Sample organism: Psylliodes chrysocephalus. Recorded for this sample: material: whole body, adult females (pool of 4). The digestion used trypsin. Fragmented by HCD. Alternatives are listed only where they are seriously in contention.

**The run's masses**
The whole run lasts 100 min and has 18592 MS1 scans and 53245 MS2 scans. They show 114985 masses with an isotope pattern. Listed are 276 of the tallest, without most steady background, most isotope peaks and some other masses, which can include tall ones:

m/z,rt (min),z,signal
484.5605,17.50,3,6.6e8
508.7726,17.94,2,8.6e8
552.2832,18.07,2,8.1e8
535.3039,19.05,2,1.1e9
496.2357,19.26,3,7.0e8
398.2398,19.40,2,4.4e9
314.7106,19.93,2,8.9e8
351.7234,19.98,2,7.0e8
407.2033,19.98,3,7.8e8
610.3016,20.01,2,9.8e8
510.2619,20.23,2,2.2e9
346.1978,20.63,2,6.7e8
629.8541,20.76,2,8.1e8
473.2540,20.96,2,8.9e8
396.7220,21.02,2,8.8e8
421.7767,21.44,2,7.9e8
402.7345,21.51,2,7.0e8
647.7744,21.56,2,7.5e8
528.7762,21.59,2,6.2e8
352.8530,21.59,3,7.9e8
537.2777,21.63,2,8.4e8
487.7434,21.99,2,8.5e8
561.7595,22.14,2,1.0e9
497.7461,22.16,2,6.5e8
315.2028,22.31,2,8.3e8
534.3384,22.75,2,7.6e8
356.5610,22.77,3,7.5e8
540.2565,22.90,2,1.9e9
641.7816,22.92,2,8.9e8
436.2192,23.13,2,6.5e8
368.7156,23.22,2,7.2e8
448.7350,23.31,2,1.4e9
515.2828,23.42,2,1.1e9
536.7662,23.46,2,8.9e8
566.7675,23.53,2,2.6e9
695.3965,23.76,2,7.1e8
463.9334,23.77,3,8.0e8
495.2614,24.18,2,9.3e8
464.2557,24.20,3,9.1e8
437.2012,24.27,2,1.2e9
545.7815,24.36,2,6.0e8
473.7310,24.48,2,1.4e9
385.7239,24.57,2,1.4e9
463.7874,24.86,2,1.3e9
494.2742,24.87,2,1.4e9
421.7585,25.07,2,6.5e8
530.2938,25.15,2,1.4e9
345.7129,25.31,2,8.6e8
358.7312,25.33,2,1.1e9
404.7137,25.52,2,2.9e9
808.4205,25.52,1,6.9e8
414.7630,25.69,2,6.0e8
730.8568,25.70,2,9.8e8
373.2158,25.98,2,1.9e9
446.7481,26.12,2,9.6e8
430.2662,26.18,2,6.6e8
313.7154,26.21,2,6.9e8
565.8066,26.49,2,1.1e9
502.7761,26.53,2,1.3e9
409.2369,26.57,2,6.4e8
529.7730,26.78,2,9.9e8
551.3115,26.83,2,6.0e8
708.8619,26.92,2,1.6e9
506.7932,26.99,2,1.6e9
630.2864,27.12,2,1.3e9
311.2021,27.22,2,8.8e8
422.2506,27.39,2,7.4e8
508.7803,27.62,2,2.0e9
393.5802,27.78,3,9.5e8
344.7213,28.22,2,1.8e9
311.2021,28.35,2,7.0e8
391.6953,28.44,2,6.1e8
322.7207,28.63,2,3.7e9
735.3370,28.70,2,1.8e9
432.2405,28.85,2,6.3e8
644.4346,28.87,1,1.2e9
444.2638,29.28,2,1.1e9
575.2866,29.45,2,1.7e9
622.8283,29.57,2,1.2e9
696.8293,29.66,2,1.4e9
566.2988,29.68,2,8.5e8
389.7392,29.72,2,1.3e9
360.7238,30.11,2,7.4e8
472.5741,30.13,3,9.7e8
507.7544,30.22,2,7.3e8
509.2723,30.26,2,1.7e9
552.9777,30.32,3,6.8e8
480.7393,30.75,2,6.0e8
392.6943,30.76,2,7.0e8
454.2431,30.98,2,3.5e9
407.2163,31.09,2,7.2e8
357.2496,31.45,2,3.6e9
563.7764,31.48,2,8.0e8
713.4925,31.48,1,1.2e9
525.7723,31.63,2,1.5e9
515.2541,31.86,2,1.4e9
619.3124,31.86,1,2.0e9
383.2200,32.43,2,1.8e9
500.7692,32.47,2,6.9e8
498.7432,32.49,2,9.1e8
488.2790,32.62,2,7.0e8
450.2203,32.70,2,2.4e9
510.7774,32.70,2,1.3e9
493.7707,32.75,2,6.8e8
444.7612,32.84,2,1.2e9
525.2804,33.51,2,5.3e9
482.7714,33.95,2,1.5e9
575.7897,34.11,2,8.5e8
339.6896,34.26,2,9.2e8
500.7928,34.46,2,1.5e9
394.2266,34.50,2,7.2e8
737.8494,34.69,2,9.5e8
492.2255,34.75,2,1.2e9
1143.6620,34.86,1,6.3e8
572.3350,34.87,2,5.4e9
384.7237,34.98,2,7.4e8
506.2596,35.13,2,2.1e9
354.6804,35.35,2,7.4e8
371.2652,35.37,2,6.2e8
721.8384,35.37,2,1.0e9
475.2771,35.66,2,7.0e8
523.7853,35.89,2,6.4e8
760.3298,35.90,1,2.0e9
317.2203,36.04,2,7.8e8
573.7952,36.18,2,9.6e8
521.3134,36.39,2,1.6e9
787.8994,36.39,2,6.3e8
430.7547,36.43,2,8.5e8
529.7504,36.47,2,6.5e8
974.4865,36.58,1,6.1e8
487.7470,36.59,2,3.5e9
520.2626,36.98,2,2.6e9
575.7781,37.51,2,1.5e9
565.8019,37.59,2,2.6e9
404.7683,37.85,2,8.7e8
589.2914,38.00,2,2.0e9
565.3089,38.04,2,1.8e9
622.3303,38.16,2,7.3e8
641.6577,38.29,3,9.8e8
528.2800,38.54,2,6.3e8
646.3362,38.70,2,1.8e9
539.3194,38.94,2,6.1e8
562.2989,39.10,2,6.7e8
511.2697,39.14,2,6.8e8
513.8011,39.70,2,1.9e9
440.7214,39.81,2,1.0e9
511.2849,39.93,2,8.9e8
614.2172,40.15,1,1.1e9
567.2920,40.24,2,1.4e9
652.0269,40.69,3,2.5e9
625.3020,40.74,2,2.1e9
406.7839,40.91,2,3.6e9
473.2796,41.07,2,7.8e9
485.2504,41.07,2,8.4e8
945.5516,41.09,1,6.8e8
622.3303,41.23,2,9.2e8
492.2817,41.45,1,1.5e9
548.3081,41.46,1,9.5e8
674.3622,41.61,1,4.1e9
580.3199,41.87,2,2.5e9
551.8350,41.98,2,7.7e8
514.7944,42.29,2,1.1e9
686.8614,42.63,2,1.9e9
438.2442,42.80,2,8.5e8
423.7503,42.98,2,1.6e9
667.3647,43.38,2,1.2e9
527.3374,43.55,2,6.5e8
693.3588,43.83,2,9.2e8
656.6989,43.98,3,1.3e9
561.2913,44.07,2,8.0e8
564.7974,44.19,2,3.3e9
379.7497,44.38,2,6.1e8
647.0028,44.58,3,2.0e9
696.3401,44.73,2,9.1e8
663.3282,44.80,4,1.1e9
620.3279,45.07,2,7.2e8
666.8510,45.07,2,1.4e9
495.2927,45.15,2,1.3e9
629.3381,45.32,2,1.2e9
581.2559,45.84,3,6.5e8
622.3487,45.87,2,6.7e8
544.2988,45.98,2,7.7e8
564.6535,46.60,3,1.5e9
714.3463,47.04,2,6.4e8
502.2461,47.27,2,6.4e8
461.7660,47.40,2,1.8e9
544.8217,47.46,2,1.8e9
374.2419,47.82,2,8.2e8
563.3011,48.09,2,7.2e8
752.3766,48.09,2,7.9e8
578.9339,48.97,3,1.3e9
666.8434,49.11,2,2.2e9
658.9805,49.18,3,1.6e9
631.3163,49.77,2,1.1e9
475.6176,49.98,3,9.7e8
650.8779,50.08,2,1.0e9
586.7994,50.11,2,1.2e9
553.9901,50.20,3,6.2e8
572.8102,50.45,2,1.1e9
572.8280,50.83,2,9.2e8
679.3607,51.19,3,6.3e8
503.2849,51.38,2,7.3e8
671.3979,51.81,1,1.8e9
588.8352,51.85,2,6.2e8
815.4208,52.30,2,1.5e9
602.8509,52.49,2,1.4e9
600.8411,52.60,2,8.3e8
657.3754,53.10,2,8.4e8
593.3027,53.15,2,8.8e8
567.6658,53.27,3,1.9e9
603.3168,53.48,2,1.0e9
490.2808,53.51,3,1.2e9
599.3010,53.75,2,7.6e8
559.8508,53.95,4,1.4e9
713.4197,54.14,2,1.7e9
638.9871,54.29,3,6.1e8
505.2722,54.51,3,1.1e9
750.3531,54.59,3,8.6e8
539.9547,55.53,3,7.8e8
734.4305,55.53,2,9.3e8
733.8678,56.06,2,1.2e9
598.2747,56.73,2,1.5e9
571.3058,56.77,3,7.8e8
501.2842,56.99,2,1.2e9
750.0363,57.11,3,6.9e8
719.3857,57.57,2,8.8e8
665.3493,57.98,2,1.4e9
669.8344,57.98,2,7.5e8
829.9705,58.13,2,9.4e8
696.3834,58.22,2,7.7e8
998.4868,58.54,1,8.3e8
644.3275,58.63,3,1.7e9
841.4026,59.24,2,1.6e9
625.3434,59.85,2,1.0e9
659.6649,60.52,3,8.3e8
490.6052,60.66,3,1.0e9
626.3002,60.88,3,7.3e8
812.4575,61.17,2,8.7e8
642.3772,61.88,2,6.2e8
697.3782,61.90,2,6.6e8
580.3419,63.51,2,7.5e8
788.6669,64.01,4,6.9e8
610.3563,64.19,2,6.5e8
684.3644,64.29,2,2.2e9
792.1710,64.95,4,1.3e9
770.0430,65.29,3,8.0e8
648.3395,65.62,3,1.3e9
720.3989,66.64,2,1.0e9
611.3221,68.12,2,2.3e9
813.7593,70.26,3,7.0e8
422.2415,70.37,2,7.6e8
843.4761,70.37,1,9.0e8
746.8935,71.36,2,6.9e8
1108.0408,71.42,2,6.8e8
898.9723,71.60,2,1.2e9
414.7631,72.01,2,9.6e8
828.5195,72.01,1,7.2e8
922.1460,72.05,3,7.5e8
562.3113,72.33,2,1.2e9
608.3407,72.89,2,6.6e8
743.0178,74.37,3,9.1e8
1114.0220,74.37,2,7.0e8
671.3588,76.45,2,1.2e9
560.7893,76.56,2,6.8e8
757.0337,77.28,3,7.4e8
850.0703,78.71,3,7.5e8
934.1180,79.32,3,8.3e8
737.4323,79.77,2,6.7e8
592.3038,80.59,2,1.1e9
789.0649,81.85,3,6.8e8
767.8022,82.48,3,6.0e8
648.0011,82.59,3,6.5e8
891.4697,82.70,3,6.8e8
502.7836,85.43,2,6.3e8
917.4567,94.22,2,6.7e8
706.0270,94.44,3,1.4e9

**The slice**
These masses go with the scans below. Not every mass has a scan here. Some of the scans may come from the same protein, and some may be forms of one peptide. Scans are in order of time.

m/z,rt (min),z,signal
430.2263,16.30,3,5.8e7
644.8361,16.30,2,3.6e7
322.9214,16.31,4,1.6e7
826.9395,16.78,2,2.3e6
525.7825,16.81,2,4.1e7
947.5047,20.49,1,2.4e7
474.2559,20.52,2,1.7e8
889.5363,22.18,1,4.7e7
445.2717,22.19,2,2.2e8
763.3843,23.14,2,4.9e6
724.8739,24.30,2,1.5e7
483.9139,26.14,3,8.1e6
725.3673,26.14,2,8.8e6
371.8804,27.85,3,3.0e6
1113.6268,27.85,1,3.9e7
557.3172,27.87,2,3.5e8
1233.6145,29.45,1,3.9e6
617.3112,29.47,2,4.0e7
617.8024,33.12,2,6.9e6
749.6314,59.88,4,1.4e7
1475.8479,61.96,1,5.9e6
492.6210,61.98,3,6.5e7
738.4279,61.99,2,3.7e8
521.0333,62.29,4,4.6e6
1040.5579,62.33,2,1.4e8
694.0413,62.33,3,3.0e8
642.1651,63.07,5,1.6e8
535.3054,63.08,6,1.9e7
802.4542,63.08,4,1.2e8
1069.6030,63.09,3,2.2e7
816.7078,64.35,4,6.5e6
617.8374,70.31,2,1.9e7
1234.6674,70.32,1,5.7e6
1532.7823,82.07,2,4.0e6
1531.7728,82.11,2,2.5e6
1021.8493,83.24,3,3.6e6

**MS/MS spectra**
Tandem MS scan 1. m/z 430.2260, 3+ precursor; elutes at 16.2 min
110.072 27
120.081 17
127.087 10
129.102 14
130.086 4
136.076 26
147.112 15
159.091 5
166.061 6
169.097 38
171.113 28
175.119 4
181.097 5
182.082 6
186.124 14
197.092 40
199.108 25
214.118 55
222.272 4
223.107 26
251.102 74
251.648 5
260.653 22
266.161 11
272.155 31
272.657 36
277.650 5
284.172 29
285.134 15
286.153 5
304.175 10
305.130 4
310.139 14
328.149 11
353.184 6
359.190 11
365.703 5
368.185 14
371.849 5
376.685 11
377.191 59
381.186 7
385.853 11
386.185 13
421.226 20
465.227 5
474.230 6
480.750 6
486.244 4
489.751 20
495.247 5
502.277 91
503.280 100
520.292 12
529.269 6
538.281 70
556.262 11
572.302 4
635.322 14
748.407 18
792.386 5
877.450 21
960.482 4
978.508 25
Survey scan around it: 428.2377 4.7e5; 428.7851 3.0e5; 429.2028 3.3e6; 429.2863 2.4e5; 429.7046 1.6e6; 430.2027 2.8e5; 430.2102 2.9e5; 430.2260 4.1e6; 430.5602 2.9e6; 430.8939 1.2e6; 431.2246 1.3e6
Peptide call: VNPTELDVHHK [almost certain]
From: Apolipophorin (PSYICH_LOCUS3168, A0A9P0CET2)
Explained peaks:
110.072: immonium H
129.102: y1-18
130.086: y1-17
147.112: y1
171.113: internal-PT-28
181.097: internal-PT-18
186.124: a2
197.092: b2-17
199.108: internal-PT
214.118: b2
260.653: y4(2+)
266.161: y2-18
284.172: y2
310.139: internal-PTE-18
328.149: internal-PTE
359.190: y9(3+)
365.703: y6-18(2+)
421.226: y3
480.750: y8-18(2+)
489.751: y8(2+)
503.280: y4-17
520.292: y4
529.269: y9-18(2+)
538.281: y9(2+)
556.262: internal-PTELD
635.322: y5
748.407: y6
877.450: y7
960.482: y8-18
978.508: y8

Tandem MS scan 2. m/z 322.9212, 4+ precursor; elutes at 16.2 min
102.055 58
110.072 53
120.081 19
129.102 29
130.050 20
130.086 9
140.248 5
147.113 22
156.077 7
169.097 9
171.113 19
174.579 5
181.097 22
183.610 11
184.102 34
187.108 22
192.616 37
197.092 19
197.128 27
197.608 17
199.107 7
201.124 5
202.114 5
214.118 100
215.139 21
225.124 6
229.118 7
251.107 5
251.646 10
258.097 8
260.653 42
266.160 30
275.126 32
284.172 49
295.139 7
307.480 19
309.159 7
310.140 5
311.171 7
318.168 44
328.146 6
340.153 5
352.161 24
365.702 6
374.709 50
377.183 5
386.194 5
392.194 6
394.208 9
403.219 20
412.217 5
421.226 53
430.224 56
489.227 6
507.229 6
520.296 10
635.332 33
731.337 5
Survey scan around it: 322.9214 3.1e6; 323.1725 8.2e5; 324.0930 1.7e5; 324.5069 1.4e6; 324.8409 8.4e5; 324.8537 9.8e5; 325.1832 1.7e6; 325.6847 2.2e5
Same neutral mass as scan 1, in a different charge state and at about the same time. The peaks in common include scan 1's b2, y1, y2, y3, y4, y4(2+) and y5.
Peptide call: VNPTELDVHHK [almost certain]
From: Apolipophorin (PSYICH_LOCUS3168, A0A9P0CET2)
Explained peaks:
102.055: immonium E
110.072: immonium H
129.102: y1-18
130.086: y1-17
147.113: y1
171.113: internal-PT-28
181.097: internal-PT-18
197.092: b2-17
199.107: internal-PT
201.124: internal-LD-28
214.118: b2
229.118: internal-LD
260.653: y4(2+)
266.160: y2-18
275.126: internal-HH
284.172: y2
309.159: y5-18(2+)
311.171: b3
318.168: y5(2+)
352.161: internal-DVH
365.702: y6-18(2+)
374.709: y6(2+)
394.208: b4-18
403.219: y3-18
412.217: b4
421.226: y3
430.224: y7-18(2+)
520.296: y4
635.332: y5

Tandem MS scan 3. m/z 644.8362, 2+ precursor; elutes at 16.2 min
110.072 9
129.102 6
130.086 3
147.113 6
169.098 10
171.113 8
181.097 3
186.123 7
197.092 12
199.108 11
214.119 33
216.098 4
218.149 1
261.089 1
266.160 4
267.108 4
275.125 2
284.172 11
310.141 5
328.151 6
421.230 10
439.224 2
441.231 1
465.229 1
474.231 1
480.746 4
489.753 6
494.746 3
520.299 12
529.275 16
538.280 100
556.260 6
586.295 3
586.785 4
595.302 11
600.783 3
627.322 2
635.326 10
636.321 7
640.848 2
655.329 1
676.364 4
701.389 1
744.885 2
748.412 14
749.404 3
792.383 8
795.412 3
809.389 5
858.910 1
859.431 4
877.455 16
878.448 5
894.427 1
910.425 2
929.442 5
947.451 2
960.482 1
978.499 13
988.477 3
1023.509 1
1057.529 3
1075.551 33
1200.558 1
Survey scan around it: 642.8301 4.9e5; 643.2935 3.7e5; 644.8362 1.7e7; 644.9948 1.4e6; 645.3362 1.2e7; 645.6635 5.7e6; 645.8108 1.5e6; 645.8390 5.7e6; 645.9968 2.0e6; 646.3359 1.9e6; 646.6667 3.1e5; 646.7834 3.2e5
Same neutral mass as scan 1, in a different charge state and at about the same time. Recurring here: that scan's y3, y4, y5, y6, y7, y8, y8(2+) and y9(2+).
Peptide call: VNPTELDVHHK [almost certain]
From: Apolipophorin (PSYICH_LOCUS3168, A0A9P0CET2)
Explained peaks:
110.072: immonium H
129.102: y1-18
130.086: y1-17
147.113: y1
171.113: internal-PT-28
181.097: internal-PT-18
186.123: a2
197.092: b2-17
199.108: internal-PT
214.119: b2
266.160: y2-18
275.125: internal-HH
284.172: y2
310.141: internal-PTE-18
328.151: internal-PTE
421.230: y3
441.231: internal-PTEL
480.746: y8-18(2+)
489.753: y8(2+)
520.299: y4
529.275: y9-18(2+)
538.280: y9(2+)
556.260: internal-PTELD
586.295: y10-18(2+)
586.785: y10-17(2+)
595.302: y10(2+)
635.326: y5
636.321: p-17(2+)
655.329: internal-PTELDV
748.412: y6
877.455: y7
960.482: y8-18
978.499: y8
988.477: b9-17
1075.551: y9

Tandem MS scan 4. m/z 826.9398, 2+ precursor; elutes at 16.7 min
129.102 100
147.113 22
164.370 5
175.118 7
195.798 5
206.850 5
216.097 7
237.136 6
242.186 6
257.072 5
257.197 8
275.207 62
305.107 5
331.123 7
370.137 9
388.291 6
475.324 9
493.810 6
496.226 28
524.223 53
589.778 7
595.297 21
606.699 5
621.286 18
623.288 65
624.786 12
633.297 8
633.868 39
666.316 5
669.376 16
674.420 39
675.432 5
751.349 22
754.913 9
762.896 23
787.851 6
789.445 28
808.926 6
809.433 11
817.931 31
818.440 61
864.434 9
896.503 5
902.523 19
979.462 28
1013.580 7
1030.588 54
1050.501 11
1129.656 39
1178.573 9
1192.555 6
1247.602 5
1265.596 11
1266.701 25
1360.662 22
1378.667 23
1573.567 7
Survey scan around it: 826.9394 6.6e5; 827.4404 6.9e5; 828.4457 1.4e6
Peptide call: GSGNAHVQIDAQSIKK [almost certain]
From: Apolipophorin (PSYICH_LOCUS3168, A0A9P0CET2)
Explained peaks:
129.102: y1-18
147.113: y1
216.097: internal-QS
237.136: internal-HV
242.186: internal-IK
257.197: y2-18
275.207: y2
370.137: b5-17
388.291: y3
475.324: y4
496.226: a6
524.223: b6
589.778: b12(2+)
595.297: a7
623.288: b7
624.786: b13-17(2+)
633.297: b13(2+)
633.868: y11(2+)
669.376: y12(2+)
674.420: y6
751.349: b8
754.913: y14(2+)
789.445: y7
817.931: p-18(2+)
864.434: b9
902.523: y8
979.462: b10
1030.588: y9
1050.501: b11
1129.656: y10
1178.573: b12
1265.596: b13
1266.701: y11
1360.662: b14-18
1378.667: b14

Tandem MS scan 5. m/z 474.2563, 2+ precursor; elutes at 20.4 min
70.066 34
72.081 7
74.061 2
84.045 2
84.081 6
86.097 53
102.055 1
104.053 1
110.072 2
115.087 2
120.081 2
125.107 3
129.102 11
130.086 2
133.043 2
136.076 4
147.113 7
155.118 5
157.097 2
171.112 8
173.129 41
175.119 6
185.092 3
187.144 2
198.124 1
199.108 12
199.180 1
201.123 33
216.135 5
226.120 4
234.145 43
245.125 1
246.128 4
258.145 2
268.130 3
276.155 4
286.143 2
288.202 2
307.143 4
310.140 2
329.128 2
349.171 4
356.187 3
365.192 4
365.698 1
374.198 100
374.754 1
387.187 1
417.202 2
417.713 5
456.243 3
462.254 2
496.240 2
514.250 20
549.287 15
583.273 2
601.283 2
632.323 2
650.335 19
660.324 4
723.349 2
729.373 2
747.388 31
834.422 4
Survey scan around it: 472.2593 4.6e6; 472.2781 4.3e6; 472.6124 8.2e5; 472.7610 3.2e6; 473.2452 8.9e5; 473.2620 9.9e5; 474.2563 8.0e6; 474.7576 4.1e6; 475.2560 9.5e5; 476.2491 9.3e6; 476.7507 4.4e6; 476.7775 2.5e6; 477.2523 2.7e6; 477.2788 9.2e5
Peptide call: LSPTSLDSK [almost certain]
From: Apolipophorin (PSYICH_LOCUS3168, A0A9P0CET2)
Explained peaks:
70.066: immonium P
74.061: immonium T
84.081: immonium K-17
86.097: immonium L/I
129.102: y1-18
130.086: y1-17
147.113: y1
157.097: internal-SP-28
171.112: internal-PT-28
173.129: a2
185.092: internal-SP
199.108: internal-PT
201.123: b2
216.135: y2-18
234.145: y2
349.171: y3
365.192: y7-18(2+)
374.198: y7(2+)
417.713: y8(2+)
462.254: y4
514.250: internal-PTSLD
549.287: y5
601.283: internal-PTSLDS
632.323: y6-18
650.335: y6
729.373: y7-18
747.388: y7
834.422: y8

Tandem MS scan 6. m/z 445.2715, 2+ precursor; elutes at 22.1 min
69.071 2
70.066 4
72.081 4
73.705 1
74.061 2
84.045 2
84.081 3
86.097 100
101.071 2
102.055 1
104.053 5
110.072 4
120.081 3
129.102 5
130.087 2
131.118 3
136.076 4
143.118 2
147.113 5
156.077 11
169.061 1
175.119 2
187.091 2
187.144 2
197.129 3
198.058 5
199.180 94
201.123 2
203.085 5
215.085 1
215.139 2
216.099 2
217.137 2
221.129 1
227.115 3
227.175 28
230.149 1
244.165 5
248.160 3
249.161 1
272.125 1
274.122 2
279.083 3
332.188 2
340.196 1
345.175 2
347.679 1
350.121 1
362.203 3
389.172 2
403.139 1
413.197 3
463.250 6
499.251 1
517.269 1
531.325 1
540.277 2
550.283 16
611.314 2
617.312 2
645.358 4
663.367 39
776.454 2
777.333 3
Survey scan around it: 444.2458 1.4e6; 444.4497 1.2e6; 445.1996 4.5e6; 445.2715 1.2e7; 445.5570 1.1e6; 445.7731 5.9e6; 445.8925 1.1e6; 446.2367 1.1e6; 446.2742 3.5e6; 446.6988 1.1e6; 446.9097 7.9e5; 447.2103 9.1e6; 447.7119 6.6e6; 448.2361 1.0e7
Peptide call: LILSTNTK [almost certain]
From: Apolipophorin (PSYICH_LOCUS3168, A0A9P0CET2)
Explained peaks:
74.061: immonium T
84.081: immonium K-17
86.097: immonium L/I
129.102: y1-18
130.087: y1-17
147.113: y1
199.180: a2
201.123: internal-LS
216.099: internal-TN
227.175: b2
230.149: y2-18
248.160: y2
332.188: y6(2+)
345.175: y3-17
362.203: y3
463.250: y4
550.283: y5
645.358: y6-18
663.367: y6
776.454: y7

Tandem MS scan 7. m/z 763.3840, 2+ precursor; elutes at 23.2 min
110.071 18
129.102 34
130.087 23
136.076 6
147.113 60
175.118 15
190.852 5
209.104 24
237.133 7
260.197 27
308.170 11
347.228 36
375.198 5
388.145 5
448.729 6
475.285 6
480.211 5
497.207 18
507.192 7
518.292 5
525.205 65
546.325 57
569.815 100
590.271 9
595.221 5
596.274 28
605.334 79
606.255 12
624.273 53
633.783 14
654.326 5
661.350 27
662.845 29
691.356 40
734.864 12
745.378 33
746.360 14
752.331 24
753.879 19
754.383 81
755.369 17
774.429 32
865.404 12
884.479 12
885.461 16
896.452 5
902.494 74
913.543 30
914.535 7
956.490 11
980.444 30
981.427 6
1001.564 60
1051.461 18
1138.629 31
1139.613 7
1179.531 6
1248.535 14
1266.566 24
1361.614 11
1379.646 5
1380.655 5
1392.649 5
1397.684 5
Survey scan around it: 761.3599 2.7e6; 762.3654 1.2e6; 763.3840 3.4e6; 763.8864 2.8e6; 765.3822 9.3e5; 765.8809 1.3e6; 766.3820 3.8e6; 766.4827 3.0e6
Relative to scan 4, the neutral mass is about 127.11 Da lighter. Recurring here: that scan's y1. Shifted by that mass, divided by the ion's charge: scan 4's b12 to 1051.461 (b11 here), y14(2+) to 691.356 (y13(2+) here).
Peptide call: GSGN(deam)AHVQIDAQSIK [almost certain]
From: Apolipophorin (PSYICH_LOCUS3168, A0A9P0CET2)
Explained peaks:
110.071: immonium H
129.102: y1-18
130.087: y1-17
147.113: y1
209.104: internal-AH
237.133: internal-HV
260.197: y2
308.170: internal-AHV
347.228: y3
388.145: b5
475.285: y4
497.207: a6
507.192: b6-18
525.205: b6
546.325: y5
569.815: y10(2+)
590.271: b12(2+)
596.274: a7
605.334: y11(2+)
606.255: b7-18
624.273: b7
633.783: b13(2+)
654.326: y12-17(2+)
661.350: y6
662.845: y12(2+)
691.356: y13(2+)
734.864: y14(2+)
752.331: b8
754.383: p-18(2+)
774.429: y7
865.404: b9
884.479: y8-18
885.461: y8-17
902.494: y8
980.444: b10
1001.564: y9
1051.461: b11
1138.629: y10
1179.531: b12
1266.566: b13
1379.646: b14
1380.655: b14 13C

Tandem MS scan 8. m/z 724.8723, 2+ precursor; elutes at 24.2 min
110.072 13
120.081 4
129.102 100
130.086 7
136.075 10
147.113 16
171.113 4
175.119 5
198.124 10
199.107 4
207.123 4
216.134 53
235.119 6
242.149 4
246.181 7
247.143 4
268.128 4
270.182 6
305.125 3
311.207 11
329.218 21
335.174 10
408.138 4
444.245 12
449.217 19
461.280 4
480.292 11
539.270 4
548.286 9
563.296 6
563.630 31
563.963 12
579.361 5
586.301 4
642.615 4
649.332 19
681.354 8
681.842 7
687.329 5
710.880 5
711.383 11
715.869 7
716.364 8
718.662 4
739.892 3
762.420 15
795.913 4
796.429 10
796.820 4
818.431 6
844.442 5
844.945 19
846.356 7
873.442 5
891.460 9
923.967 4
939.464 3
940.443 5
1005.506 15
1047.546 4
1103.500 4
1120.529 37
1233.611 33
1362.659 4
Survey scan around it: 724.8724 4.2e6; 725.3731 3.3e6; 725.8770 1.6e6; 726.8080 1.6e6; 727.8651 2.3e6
Peptide call: SKIDNELTVNGMK [almost certain]
From: Apolipophorin (PSYICH_LOCUS3168, A0A9P0CET2)
Explained peaks:
129.102: y1-18
130.086: y1-17
147.113: y1
198.124: b2-18
199.107: b2-17
216.134: b2
311.207: b3-18
329.218: b3
335.174: y3
444.245: b4
449.217: y4
548.286: y5
586.301: b11(2+)
649.332: y6
681.354: y12(2+)
687.329: b6
715.869: p-18(2+)
716.364: p-17(2+)
762.420: y7
873.442: y8-18
891.460: y8
1005.506: y9
1103.500: y10-17
1120.529: y10
1233.611: y11

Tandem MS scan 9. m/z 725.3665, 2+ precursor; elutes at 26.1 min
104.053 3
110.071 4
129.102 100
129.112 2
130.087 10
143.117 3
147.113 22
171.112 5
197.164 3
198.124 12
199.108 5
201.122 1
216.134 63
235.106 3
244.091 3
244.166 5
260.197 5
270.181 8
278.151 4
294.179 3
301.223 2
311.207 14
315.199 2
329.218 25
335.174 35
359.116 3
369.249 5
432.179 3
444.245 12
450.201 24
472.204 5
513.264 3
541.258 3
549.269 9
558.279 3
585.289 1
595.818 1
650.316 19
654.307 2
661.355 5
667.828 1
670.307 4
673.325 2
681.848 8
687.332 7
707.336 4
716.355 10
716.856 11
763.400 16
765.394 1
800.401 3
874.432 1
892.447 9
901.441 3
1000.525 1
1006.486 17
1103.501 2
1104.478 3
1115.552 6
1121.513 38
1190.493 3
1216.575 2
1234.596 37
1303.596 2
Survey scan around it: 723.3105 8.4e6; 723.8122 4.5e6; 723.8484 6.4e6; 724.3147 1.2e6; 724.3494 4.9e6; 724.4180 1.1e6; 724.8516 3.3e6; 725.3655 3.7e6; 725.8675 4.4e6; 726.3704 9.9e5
Against scan 8, this peptide measures about 0.99 Da heavier. The peaks in common include that scan's b2, b3, b4, b6, y1 and y3. Shifted by that mass: that scan's y4 to 450.201, y5 to 549.269, y6 to 650.316, y7 to 763.400, y8 to 892.447.
Peptide call: SKIDNELTVN(deam)GMK [almost certain]
From: Apolipophorin (PSYICH_LOCUS3168, A0A9P0CET2)
Explained peaks:
104.053: immonium M
129.102: y1-18
130.087: y1-17
147.113: y1
198.124: b2-18
199.108: b2-17
201.122: internal-TV
216.134: b2
244.091: internal-NE
278.151: y2
301.223: a3
311.207: b3-18
329.218: b3
335.174: y3
359.116: internal-DNE
444.245: b4
450.201: y4
472.204: internal-IDNE
541.258: b5-17
549.269: y5
650.316: y6
670.307: b6-17
681.848: y12(2+)
687.332: b6
716.355: p-18(2+)
716.856: p-17(2+)
763.400: y7
874.432: y8-18
892.447: y8
1000.525: b9
1006.486: y9
1103.501: y10-18
1104.478: y10-17
1115.552: b10
1121.513: y10
1216.575: y11-18
1234.596: y11

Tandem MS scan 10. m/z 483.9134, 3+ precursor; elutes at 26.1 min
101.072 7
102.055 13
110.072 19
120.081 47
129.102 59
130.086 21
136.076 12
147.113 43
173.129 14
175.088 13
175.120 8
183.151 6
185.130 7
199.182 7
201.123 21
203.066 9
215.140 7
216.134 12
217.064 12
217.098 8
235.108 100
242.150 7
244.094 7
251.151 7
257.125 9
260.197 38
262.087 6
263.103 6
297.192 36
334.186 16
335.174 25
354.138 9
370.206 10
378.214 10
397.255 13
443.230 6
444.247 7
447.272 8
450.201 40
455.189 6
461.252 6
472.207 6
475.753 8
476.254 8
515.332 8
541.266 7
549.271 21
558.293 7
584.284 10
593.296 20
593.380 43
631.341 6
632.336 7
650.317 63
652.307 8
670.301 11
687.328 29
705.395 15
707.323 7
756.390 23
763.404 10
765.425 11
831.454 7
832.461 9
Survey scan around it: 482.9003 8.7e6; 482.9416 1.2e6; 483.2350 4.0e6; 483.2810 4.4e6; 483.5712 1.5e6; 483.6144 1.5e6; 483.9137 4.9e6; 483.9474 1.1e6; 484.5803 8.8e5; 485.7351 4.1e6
Same neutral mass as scan 9, at another charge and at about the same time. The peaks in common include that scan's b4, b6, y1, y3, y4, y5, y6 and y7.
Peptide call: SKIDNELTVN(deam)GMK [almost certain]
From: Apolipophorin (PSYICH_LOCUS3168, A0A9P0CET2)
Explained peaks:
102.055: immonium E
129.102: y1-18
130.086: y1-17
147.113: y1
216.134: b2
335.174: y3
444.247: b4
450.201: y4
472.207: internal-IDNE
541.266: b5-17
549.271: y5
558.293: b5
650.317: y6
652.307: b12(2+)
670.301: b6-17
687.328: b6
763.404: y7

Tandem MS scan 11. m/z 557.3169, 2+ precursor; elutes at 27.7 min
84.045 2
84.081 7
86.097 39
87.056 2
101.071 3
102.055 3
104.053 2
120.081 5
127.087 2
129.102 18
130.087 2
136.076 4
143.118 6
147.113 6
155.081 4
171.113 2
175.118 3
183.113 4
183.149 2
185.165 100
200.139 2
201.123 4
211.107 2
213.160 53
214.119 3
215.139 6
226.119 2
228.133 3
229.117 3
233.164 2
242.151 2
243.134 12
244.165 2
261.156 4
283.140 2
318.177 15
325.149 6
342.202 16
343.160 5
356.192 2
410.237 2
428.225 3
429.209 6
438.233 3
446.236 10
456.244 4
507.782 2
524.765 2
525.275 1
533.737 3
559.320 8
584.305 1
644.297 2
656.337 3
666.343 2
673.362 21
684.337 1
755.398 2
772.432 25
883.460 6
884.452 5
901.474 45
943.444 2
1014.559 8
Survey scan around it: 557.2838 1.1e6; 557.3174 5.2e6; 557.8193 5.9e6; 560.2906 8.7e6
Peptide call: VLEVNLQGNK [almost certain]
From: Apolipophorin (PSYICH_LOCUS3168, A0A9P0CET2)
Explained peaks:
84.045: immonium E-18
84.081: immonium K-17
86.097: immonium L/I
87.056: immonium N
101.071: immonium Q
102.055: immonium E
129.102: y1-18
130.087: y1-17
147.113: y1
185.165: a2
200.139: internal-NL-28
201.123: internal-EV-28
211.107: internal-EV-18
213.160: b2
214.119: internal-VN
215.139: internal-LE-28
228.133: internal-NL
229.117: internal-EV
242.151: internal-LQ
243.134: internal-LE
261.156: y2
318.177: y3
325.149: internal-EVN-18
342.202: b3
343.160: internal-EVN
356.192: internal-NLQ
428.225: y4-18
429.209: y4-17
446.236: y4
456.244: internal-LEVN
507.782: y9(2+)
559.320: y5
656.337: y6-17
673.362: y6
755.398: y7-17
772.432: y7
883.460: y8-18
884.452: y8-17
901.474: y8
1014.559: y9

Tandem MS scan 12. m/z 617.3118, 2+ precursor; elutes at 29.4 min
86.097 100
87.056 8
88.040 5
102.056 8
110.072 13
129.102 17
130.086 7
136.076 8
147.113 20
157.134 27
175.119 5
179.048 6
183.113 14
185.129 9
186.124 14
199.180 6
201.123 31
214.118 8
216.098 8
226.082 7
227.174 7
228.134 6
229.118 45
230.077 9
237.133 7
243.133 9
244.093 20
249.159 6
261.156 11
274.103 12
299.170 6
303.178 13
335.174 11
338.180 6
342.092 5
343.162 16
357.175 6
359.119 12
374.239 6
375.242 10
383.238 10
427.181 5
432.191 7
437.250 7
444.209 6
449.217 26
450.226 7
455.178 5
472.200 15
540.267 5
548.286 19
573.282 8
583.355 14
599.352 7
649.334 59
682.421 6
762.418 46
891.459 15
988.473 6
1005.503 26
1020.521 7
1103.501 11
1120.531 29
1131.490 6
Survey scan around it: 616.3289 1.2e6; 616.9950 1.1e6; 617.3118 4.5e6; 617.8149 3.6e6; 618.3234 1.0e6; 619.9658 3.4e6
Relative to scan 8, this peptide measures about 215.12 Da lighter. Shared peaks include scan 8's y3, y4, y5, y6, y7, y8, y9 and y10. Moved by the same mass: that scan's b4 to 229.118 (b2 here), b6 to 472.200 (b4 here).
Peptide call: IDNELTVNGMK [almost certain]
From: Apolipophorin (PSYICH_LOCUS3168, A0A9P0CET2)
Explained peaks:
86.097: immonium L/I
87.056: immonium N
88.040: immonium D
102.056: immonium E
129.102: y1-18
130.086: y1-17
147.113: y1
186.124: internal-VN-28
201.123: a2
214.118: internal-VN
216.098: internal-NE-28
226.082: internal-NE-18
229.118: b2
230.077: internal-DN
243.133: internal-EL
244.093: internal-NE
335.174: y3
343.162: b3
357.175: internal-NEL
359.119: internal-DNE
432.191: y4-17
444.209: a4
449.217: y4
455.178: b4-17
472.200: b4
548.286: y5
649.334: y6
762.418: y7
891.459: y8
988.473: y9-17
1005.503: y9
1103.501: y10-17
1120.531: y10

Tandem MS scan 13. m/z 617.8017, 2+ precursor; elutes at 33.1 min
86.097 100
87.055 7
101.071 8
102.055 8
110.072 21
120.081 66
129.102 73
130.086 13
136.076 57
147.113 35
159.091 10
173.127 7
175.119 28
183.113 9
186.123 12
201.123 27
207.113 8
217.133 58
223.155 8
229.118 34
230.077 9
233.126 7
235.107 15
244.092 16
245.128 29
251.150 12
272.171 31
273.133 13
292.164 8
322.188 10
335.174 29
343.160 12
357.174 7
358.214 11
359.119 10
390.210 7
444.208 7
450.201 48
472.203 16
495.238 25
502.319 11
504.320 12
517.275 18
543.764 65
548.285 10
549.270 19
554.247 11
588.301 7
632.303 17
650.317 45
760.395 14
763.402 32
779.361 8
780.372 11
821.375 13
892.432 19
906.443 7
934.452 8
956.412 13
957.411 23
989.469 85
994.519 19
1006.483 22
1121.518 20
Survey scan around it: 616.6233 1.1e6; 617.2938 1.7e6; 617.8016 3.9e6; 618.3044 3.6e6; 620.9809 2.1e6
Compared with scan 12, the neutral mass is about 0.98 Da heavier. Shared peaks include that scan's b2, b3, b4, y1 and y3. Shifted by that mass: that scan's y4 to 450.201, y5 to 549.270, y6 to 650.317, y7 to 763.402, y9 to 1006.483.
Peptide call: IDNELTVN(deam)GMK [almost certain]
From: Apolipophorin (PSYICH_LOCUS3168, A0A9P0CET2)
Explained peaks:
86.097: immonium L/I
87.055: immonium N
102.055: immonium E
129.102: y1-18
130.086: y1-17
147.113: y1
201.123: a2
229.118: b2
230.077: internal-DN
244.092: internal-NE
335.174: y3
343.160: b3
357.174: internal-NEL
359.119: internal-DNE
444.208: a4
450.201: y4
472.203: b4
495.238: y9-17(2+)
549.270: y5
632.303: y6-18
650.317: y6
763.402: y7
989.469: y9-17
1006.483: y9
1121.518: y10

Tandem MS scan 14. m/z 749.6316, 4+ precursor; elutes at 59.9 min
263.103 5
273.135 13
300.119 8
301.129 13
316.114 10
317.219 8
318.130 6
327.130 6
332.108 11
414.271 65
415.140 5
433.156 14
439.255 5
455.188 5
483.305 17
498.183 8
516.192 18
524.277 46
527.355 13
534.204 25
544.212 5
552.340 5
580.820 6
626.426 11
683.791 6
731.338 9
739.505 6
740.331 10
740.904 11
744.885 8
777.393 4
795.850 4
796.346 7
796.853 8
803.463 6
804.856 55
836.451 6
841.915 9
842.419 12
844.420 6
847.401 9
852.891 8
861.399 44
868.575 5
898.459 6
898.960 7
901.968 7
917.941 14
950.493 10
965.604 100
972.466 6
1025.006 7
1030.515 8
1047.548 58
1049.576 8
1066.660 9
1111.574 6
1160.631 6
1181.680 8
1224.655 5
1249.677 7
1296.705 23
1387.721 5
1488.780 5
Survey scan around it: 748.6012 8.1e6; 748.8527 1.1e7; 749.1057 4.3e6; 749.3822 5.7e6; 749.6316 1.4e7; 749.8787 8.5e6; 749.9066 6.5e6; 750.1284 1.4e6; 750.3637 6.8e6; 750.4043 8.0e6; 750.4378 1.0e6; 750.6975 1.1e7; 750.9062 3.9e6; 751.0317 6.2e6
Peptide call: NWNEADGKHNAEIEIILPNDQYLLGK via the M+1 peak [highly likely]
From: Apolipophorin (PSYICH_LOCUS3168, A0A9P0CET2)
Explained peaks:
273.135: a2
301.129: b2
316.114: internal-EAD
317.219: y3
327.130: internal-PND
455.188: internal-PNDQ
524.277: y9(2+)
544.212: b4
580.820: y10(2+)
683.791: b12(2+)
731.338: internal-PNDQYL
740.331: b13(2+)
795.850: b14-18(2+)
796.346: b14-17(2+)
796.853: b14-17(2+) 13C
804.856: b14(2+)
836.451: y7
852.891: b15-17(2+)
861.399: b15(2+)
917.941: b16(2+)
950.493: y8
1030.515: y9-17
1047.548: y9
1160.631: y10

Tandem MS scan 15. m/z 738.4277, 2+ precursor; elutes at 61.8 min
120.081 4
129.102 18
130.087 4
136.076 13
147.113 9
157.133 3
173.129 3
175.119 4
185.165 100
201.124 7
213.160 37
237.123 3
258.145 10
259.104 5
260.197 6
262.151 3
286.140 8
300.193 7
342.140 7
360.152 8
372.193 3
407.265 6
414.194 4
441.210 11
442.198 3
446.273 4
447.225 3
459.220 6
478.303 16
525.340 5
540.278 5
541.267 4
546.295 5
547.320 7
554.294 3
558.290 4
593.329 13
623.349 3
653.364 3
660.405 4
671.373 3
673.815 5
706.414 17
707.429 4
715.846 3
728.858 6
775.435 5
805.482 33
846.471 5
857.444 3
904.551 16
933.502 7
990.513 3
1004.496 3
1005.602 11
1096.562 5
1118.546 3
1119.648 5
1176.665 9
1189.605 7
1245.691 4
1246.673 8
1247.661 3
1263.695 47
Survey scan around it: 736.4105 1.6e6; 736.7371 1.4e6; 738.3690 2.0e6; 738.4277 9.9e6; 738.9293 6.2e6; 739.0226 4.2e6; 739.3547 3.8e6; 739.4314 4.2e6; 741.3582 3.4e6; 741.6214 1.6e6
Peptide call: VISGNTVVIDAFIK [almost certain]
From: Apolipophorin (PSYICH_LOCUS3168, A0A9P0CET2)
Explained peaks:
120.081: immonium F
129.102: y1-18
130.087: y1-17
147.113: y1
173.129: internal-IS-28
185.165: a2
201.124: internal-IS
213.160: b2
258.145: internal-ISG
259.104: internal-SGN
260.197: y2
300.193: b3
360.152: internal-SGNT
407.265: y3
447.225: internal-IDAF
478.303: y4
554.294: b6-18
593.329: y5
623.349: y12-18(2+)
653.364: b7-18
671.373: b7
706.414: y6
805.482: y7
904.551: y8
1005.602: y9
1119.648: y10
1176.665: y11
1245.691: y12-18
1246.673: y12-17
1263.695: y12
Probably co-isolated: SSGSAGGADVSIEYSADLTALSR, charge 3, m/z 738.69; its peaks: y1 175.119, y2 262.151, y4 446.273, y5 547.320, y6 660.405, y7 775.435, y8 846.471, y9 933.502, y10 1096.562

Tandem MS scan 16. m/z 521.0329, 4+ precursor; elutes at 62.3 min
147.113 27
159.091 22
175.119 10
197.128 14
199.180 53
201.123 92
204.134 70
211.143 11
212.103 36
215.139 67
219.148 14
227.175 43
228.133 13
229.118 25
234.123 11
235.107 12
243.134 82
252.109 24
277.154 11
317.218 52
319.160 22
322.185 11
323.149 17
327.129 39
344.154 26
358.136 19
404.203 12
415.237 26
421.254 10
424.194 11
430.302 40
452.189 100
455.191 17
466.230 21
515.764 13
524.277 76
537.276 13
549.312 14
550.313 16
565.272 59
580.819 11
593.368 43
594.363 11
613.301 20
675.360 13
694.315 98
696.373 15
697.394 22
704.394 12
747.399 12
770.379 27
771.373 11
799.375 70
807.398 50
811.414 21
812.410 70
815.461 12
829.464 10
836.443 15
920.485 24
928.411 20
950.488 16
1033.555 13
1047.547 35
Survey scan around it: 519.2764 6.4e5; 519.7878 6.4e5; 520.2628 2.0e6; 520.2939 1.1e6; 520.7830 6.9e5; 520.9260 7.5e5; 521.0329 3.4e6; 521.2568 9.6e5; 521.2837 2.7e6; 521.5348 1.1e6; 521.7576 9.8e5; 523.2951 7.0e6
Peptide call: HNAEIEIILPNDQYLLGK via the M+1 peak [almost certain]
From: Apolipophorin (PSYICH_LOCUS3168, A0A9P0CET2)
Explained peaks:
147.113: y1
199.180: internal-II-28
204.134: y2
211.143: internal-LP
212.103: internal-PN
215.139: internal-EI-28
227.175: internal-II
243.134: internal-EI
252.109: b2
277.154: internal-YL
317.218: y3
323.149: b3
327.129: internal-PND
358.136: internal-NDQ
404.203: b7(2+)
424.194: a4
430.302: y4
452.189: b4
455.191: internal-PNDQ
515.764: y9-17(2+)
524.277: y9(2+)
537.276: a5
565.272: b5
580.819: y10(2+)
593.368: y5
694.315: b6
704.394: y6-17
807.398: b7
836.443: y7
920.485: b8
950.488: y8
1047.547: y9

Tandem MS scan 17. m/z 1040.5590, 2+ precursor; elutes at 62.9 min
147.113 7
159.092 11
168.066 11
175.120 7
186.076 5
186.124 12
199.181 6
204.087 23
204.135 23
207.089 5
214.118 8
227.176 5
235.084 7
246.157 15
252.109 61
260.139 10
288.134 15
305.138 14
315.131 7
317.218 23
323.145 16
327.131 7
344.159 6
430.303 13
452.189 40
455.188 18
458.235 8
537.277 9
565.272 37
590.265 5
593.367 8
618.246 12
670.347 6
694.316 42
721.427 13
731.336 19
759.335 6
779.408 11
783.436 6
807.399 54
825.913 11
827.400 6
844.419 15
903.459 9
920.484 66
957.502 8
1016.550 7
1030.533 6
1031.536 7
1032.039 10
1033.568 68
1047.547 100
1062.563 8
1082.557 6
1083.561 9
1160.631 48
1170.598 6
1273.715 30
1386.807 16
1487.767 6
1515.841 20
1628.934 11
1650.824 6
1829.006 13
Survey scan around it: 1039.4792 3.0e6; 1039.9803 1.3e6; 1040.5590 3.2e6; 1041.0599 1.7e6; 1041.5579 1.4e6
Peptide call: HNAEIEIILPNDQYLLGK [almost certain]
From: Apolipophorin (PSYICH_LOCUS3168, A0A9P0CET2)
Explained peaks:
147.113: y1
186.124: y2-18
199.181: internal-II-28
204.135: y2
227.176: internal-II
235.084: b2-17
252.109: b2
305.138: b3-18
315.131: internal-NAE
317.218: y3
323.145: b3
327.131: internal-PND
430.303: y4
452.189: b4
455.188: internal-PNDQ
537.277: a5
565.272: b5
593.367: y5
694.316: b6
721.427: y6
731.336: internal-PNDQYL
779.408: a7
807.399: b7
825.913: b14(2+)
903.459: b8-17
920.484: b8
1016.550: b9-17
1032.039: p-17(2+)
1033.568: b9
1047.547: y9
1160.631: y10
1273.715: y11
1386.807: y12
1515.841: y13
1628.934: y14
1650.824: b14
1829.006: y16

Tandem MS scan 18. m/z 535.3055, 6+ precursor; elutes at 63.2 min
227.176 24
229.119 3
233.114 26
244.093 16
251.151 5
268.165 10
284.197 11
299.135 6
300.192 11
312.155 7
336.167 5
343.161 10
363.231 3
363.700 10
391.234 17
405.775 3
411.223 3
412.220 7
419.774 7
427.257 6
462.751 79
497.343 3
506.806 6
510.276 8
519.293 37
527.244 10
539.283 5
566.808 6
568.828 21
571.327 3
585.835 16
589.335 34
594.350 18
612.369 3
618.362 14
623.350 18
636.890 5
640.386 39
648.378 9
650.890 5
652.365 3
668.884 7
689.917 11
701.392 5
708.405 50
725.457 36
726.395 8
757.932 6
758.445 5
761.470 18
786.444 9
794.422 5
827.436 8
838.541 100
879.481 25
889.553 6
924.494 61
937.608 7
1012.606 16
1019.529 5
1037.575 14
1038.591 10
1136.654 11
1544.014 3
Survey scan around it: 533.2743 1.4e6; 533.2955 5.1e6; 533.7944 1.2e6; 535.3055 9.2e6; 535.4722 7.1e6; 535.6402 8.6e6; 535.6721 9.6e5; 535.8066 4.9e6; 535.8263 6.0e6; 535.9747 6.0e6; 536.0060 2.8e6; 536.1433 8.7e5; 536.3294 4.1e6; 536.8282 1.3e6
Peptide call: GLILHNIKPSNIDVGADLTVVLPTHPTPFK [almost certain]
From: Apolipophorin (PSYICH_LOCUS3168, A0A9P0CET2)
Explained peaks:
227.176: internal-LI
229.119: internal-ID
244.093: internal-GAD
251.151: internal-LH
284.197: b3
299.135: internal-PSN
300.192: internal-TVV
336.167: internal-PTH
343.161: internal-NID
363.700: y6(2+)
391.234: y3
412.220: internal-PSNI
462.751: y8(2+)
519.293: y9(2+)
527.244: internal-PSNID
568.828: y10(2+)
571.327: y5-18
585.835: b11-17(2+)
589.335: y5
594.350: b11(2+)
618.362: y11(2+)
648.378: b6
650.890: b12(2+)
668.884: y12(2+)
708.405: b13(2+)
726.395: y6
757.932: b14(2+)
761.470: b7
786.444: b15(2+)
827.436: y7
879.481: b17(2+)
889.553: b8
924.494: y8
1037.575: y9
1136.654: y10

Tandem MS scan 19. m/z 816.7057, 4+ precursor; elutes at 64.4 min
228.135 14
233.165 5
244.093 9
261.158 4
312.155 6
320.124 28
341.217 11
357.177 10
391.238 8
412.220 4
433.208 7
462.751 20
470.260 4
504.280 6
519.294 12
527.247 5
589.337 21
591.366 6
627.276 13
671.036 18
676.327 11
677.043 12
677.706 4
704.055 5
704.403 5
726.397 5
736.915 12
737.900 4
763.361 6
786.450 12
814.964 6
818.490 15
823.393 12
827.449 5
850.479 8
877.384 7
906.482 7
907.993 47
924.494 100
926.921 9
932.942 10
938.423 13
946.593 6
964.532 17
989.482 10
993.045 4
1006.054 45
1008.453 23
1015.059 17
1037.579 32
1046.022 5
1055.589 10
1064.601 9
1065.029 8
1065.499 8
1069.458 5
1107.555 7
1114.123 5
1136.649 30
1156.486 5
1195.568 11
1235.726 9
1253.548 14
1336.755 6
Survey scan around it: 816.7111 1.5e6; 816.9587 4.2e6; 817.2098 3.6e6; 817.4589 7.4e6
Compared with scan 18, the neutral mass is about 57.00 Da heavier. The peaks in common include that scan's y5, y6, y7, y8, y8(2+), y9, y9(2+) and y10. Moved by the same mass, divided by the ion's charge: that scan's b7 to 818.490, b13(2+) to 736.915, b14(2+) to 786.450, b15(2+) to 814.964, b17(2+) to 907.993.
Peptide call: (cam)-GLILHNIKPSNIDVGADLTVVLPTHPTPFK [about even]
From: Apolipophorin (PSYICH_LOCUS3168, A0A9P0CET2), if the peptide is right
Explained peaks:
228.135: b2
244.093: internal-GAD
341.217: b3
357.177: internal-GADL
391.238: y3
412.220: internal-PSNI
462.751: y8(2+)
519.294: y9(2+)
527.247: internal-PSNID
589.337: y5
591.366: b5
677.043: b19(3+)
726.397: y6
736.915: b13(2+)
786.450: b14(2+)
814.964: b15(2+)
818.490: b7
827.449: y7
850.479: b16(2+)
906.482: y8-18
907.993: b17(2+)
924.494: y8
946.593: b8
964.532: b18(2+)
1006.054: b19-18(2+)
1015.059: b19(2+)
1037.579: y9
1055.589: b20-18(2+)
1064.601: b20(2+)
1114.123: b21(2+)
1136.649: y10
1235.726: y11
1336.755: y12

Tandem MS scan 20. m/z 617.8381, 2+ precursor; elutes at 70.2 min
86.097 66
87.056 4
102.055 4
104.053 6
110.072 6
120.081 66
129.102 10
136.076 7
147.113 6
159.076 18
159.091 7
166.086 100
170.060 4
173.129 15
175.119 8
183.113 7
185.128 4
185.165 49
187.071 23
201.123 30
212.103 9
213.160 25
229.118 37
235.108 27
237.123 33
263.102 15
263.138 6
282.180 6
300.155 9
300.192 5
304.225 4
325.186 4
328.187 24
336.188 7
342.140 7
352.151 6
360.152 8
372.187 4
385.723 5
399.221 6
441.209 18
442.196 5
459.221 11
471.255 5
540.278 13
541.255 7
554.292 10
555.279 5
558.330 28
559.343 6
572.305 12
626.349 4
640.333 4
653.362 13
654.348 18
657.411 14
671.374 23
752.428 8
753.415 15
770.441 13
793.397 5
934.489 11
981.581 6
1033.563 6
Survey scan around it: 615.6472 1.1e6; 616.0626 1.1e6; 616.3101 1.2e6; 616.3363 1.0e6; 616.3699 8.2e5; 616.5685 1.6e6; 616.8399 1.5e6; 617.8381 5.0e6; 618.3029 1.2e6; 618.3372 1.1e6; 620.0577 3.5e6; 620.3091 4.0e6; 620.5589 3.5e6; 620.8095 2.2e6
Relative to scan 15, the neutral mass is about 241.18 Da lighter. Shared peaks include scan 15's b2, b3 and b7. Moved by the same mass: scan 15's y3 to 166.086 (y1 here), y4 to 237.123 (y2 here), y5 to 352.151 (y3 here).
Peptide call: VISGNTVVIDAF [almost certain]
From: Apolipophorin (PSYICH_LOCUS3168, A0A9P0CET2)
Explained peaks:
86.097: immonium L/I
87.056: immonium N
120.081: immonium F
159.076: internal-DA-28
166.086: y1
173.129: internal-IS-28
183.113: internal-IS-18
185.165: a2
187.071: internal-DA
201.123: internal-IS
213.160: b2
229.118: internal-ID
237.123: y2
282.180: b3-18
300.155: internal-IDA
300.192: b3
328.187: internal-VID
352.151: y3
360.152: internal-SGNT
372.187: internal-ISGN
399.221: internal-VIDA
471.255: b5
554.292: b6-18
555.279: b6-17
572.305: b6
653.362: b7-18
654.348: b7-17
671.374: b7
752.428: b8-18
753.415: b8-17
770.441: b8

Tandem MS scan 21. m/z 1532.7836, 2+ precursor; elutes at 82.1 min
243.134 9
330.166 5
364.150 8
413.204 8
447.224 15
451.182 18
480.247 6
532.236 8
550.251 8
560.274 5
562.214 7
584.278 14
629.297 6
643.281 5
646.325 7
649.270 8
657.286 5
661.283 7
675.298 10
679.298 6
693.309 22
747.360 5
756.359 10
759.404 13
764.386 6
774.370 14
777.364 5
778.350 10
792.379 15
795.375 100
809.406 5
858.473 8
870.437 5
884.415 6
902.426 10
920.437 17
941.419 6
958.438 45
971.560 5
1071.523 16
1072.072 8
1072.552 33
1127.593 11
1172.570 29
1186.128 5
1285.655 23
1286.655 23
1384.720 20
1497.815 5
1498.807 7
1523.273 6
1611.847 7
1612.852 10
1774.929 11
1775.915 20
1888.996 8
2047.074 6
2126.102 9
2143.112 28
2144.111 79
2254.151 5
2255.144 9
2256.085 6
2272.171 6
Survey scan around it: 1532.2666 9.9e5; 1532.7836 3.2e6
Peptide call: LESTFDVQPGTIYN(deam)IVLTLYPNHGQDK via the M+1 peak [highly likely]
From: Apolipophorin (PSYICH_LOCUS3168, A0A9P0CET2)
Explained peaks:
243.134: b2
330.166: b3
364.150: internal-TFD
413.204: b4-18
447.224: y4
451.182: internal-STFD
560.274: b5-18
584.278: y5
649.270: internal-PNHGQD
675.298: b6-18
693.309: b6
764.386: a7
774.370: b7-18
777.364: y7-18
778.350: y7-17
792.379: b7
795.375: y7
902.426: b8-18
920.437: b8
941.419: y8-17
958.438: y8
1071.523: y9
1072.552: y19(2+)
1127.593: y20-18(2+)
1172.570: y10
1186.128: y21(2+)
1285.655: y11
1286.655: y11 13C
1384.720: y12
1497.815: y13
1498.807: y13 13C
1523.273: p-18(2+)
1612.852: y14
1775.915: y15
1888.996: y16
2047.074: y18
2126.102: y19-18
2144.111: y19
2254.151: y20-18
2255.144: y20-17
2272.171: y20

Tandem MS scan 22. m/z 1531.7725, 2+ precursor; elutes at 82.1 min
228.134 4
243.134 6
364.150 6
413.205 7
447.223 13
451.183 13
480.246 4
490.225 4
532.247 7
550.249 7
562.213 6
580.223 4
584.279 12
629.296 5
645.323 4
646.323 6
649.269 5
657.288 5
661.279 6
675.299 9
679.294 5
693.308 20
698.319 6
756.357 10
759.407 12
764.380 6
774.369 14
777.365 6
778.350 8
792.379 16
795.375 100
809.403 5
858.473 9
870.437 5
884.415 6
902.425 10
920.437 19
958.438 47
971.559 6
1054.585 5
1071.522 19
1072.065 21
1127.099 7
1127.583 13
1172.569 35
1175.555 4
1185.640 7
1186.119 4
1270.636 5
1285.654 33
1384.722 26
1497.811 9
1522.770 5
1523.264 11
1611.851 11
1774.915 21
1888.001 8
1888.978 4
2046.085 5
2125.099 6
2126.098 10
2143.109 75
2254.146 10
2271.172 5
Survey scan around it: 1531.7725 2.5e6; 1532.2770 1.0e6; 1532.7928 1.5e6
Peptide call: LESTFDVQPGTIYNIVLTLYPNHGQDK [almost certain]
From: Apolipophorin (PSYICH_LOCUS3168, A0A9P0CET2)
Explained peaks:
228.134: internal-VQ
243.134: b2
364.150: internal-TFD
413.205: b4-18
447.223: y4
451.183: internal-STFD
584.279: y5
646.323: internal-PGTIYN
649.269: internal-PNHGQD
675.299: b6-18
693.308: b6
698.319: y6
764.380: a7
774.369: b7-18
777.365: y7-18
778.350: y7-17
792.379: b7
795.375: y7
902.425: b8-18
920.437: b8
958.438: y8
1071.522: y9
1072.065: y19(2+)
1127.099: y20-18(2+)
1127.583: y20-17(2+)
1172.569: y10
1175.555: b11
1270.636: b12-18
1285.654: y11
1384.722: y12
1497.811: y13
1522.770: p-18(2+)
1523.264: p-17(2+)
1611.851: y14
1774.915: y15
1888.001: y16
2046.085: y18
2125.099: y19-18
2126.098: y19-17
2143.109: y19
2254.146: y20-17
2271.172: y20

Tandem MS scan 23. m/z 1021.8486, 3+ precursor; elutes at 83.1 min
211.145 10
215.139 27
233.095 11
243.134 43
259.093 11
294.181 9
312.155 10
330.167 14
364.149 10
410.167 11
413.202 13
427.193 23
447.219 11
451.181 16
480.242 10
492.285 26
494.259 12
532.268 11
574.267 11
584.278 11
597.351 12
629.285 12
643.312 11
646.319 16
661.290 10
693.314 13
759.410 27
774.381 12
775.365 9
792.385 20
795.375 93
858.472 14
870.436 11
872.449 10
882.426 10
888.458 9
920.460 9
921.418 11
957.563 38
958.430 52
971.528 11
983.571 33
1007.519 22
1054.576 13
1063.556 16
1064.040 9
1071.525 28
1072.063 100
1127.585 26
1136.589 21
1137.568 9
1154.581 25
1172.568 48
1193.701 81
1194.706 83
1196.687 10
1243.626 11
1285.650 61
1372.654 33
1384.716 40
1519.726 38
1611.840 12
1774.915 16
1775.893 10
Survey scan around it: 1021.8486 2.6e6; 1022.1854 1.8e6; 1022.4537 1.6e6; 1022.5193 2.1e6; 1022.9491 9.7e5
Compared with scan 22, the neutral mass is about 0.99 Da heavier. Recurring here: that scan's y8, y9, y10, y11, y12, y14, y15 and y19(2+). Shifted by that mass: scan 22's b8 to 921.418.
Peptide call: LESTFDVQ(deam)PGTIYNIVLTLYPNHGQDK [almost certain]
From: Apolipophorin (PSYICH_LOCUS3168, A0A9P0CET2)
Explained peaks:
215.139: a2
243.134: b2
312.155: b3-18
330.167: b3
364.149: internal-TFD
413.202: b4-18
447.219: y4
451.181: internal-STFD
584.278: y5
646.319: internal-PGTIYN
693.314: b6
774.381: b7-18
792.385: b7
795.375: y7
921.418: b8
958.430: y8
1063.556: y19-17(2+)
1071.525: y9
1072.063: y19(2+)
1127.585: y20-18(2+)
1136.589: y20(2+)
1154.581: y10-18
1172.568: y10
1243.626: y22(2+)
1285.650: y11
1384.716: y12
1611.840: y14
1774.915: y15

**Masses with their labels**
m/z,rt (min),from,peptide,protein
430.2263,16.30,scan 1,VNPTELDVHHK,Apolipophorin (A0A9P0CET2)
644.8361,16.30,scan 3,VNPTELDVHHK,Apolipophorin (A0A9P0CET2)
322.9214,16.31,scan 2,VNPTELDVHHK,Apolipophorin (A0A9P0CET2)
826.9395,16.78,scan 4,GSGNAHVQIDAQSIKK,Apolipophorin (A0A9P0CET2)
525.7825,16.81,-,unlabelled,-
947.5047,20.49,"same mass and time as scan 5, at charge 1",LSPTSLDSK,Apolipophorin (A0A9P0CET2)
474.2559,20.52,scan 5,LSPTSLDSK,Apolipophorin (A0A9P0CET2)
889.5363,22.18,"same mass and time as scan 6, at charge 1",LILSTNTK,Apolipophorin (A0A9P0CET2)
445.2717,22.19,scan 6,LILSTNTK,Apolipophorin (A0A9P0CET2)
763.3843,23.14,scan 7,GSGN(deam)AHVQIDAQSIK,Apolipophorin (A0A9P0CET2)
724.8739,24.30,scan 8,SKIDNELTVNGMK,Apolipophorin (A0A9P0CET2)
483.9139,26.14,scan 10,SKIDNELTVN(deam)GMK,Apolipophorin (A0A9P0CET2)
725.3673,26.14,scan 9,SKIDNELTVN(deam)GMK,Apolipophorin (A0A9P0CET2)
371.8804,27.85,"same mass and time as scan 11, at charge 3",VLEVNLQGNK,Apolipophorin (A0A9P0CET2)
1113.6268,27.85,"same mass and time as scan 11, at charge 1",VLEVNLQGNK,Apolipophorin (A0A9P0CET2)
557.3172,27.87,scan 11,VLEVNLQGNK,Apolipophorin (A0A9P0CET2)
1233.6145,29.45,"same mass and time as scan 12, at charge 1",IDNELTVNGMK,Apolipophorin (A0A9P0CET2)
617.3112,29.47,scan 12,IDNELTVNGMK,Apolipophorin (A0A9P0CET2)
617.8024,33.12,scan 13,IDNELTVN(deam)GMK,Apolipophorin (A0A9P0CET2)
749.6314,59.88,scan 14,NWNEADGKHNAEIEIILPNDQYLLGK via the M+1 peak,Apolipophorin (A0A9P0CET2)
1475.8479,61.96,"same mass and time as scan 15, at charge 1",VISGNTVVIDAFIK,Apolipophorin (A0A9P0CET2)
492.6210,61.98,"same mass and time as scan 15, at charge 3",VISGNTVVIDAFIK,Apolipophorin (A0A9P0CET2)
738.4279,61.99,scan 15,VISGNTVVIDAFIK,Apolipophorin (A0A9P0CET2)
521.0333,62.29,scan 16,HNAEIEIILPNDQYLLGK via the M+1 peak,Apolipophorin (A0A9P0CET2)
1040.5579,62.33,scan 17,HNAEIEIILPNDQYLLGK,Apolipophorin (A0A9P0CET2)
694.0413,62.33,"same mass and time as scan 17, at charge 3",HNAEIEIILPNDQYLLGK,Apolipophorin (A0A9P0CET2)
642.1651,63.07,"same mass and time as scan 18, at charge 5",GLILHNIKPSNIDVGADLTVVLPTHPTPFK,Apolipophorin (A0A9P0CET2)
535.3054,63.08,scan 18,GLILHNIKPSNIDVGADLTVVLPTHPTPFK,Apolipophorin (A0A9P0CET2)
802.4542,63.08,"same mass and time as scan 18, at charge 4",GLILHNIKPSNIDVGADLTVVLPTHPTPFK,Apolipophorin (A0A9P0CET2)
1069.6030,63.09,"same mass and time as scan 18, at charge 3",GLILHNIKPSNIDVGADLTVVLPTHPTPFK,Apolipophorin (A0A9P0CET2)
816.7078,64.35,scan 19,(cam)-GLILHNIKPSNIDVGADLTVVLPTHPTPFK (uncertain),"Apolipophorin (A0A9P0CET2), if the peptide is right"
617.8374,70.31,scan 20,VISGNTVVIDAF,Apolipophorin (A0A9P0CET2)
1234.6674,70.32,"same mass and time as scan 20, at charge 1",VISGNTVVIDAF,Apolipophorin (A0A9P0CET2)
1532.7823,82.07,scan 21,LESTFDVQPGTIYN(deam)IVLTLYPNHGQDK via the M+1 peak,Apolipophorin (A0A9P0CET2)
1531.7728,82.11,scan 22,LESTFDVQPGTIYNIVLTLYPNHGQDK,Apolipophorin (A0A9P0CET2)
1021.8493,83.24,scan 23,LESTFDVQ(deam)PGTIYNIVLTLYPNHGQDK,Apolipophorin (A0A9P0CET2)

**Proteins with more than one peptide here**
- Scans 1, 2, 3, 4, 5, 6, 7, 8, 9, 10, 11, 12, 13, 14, 15, 16, 17, 18, 20, 21, 22 and 23: 14 peptides of Apolipophorin (PSYICH_LOCUS3168, A0A9P0CET2). These scans cover residues 1330-1342, 1347-1376, 1383-1407, 1437-1452, 1456-1482, 1486-1502 and 1511-1546 of its 3356 residues. Scan 19 may belong here too.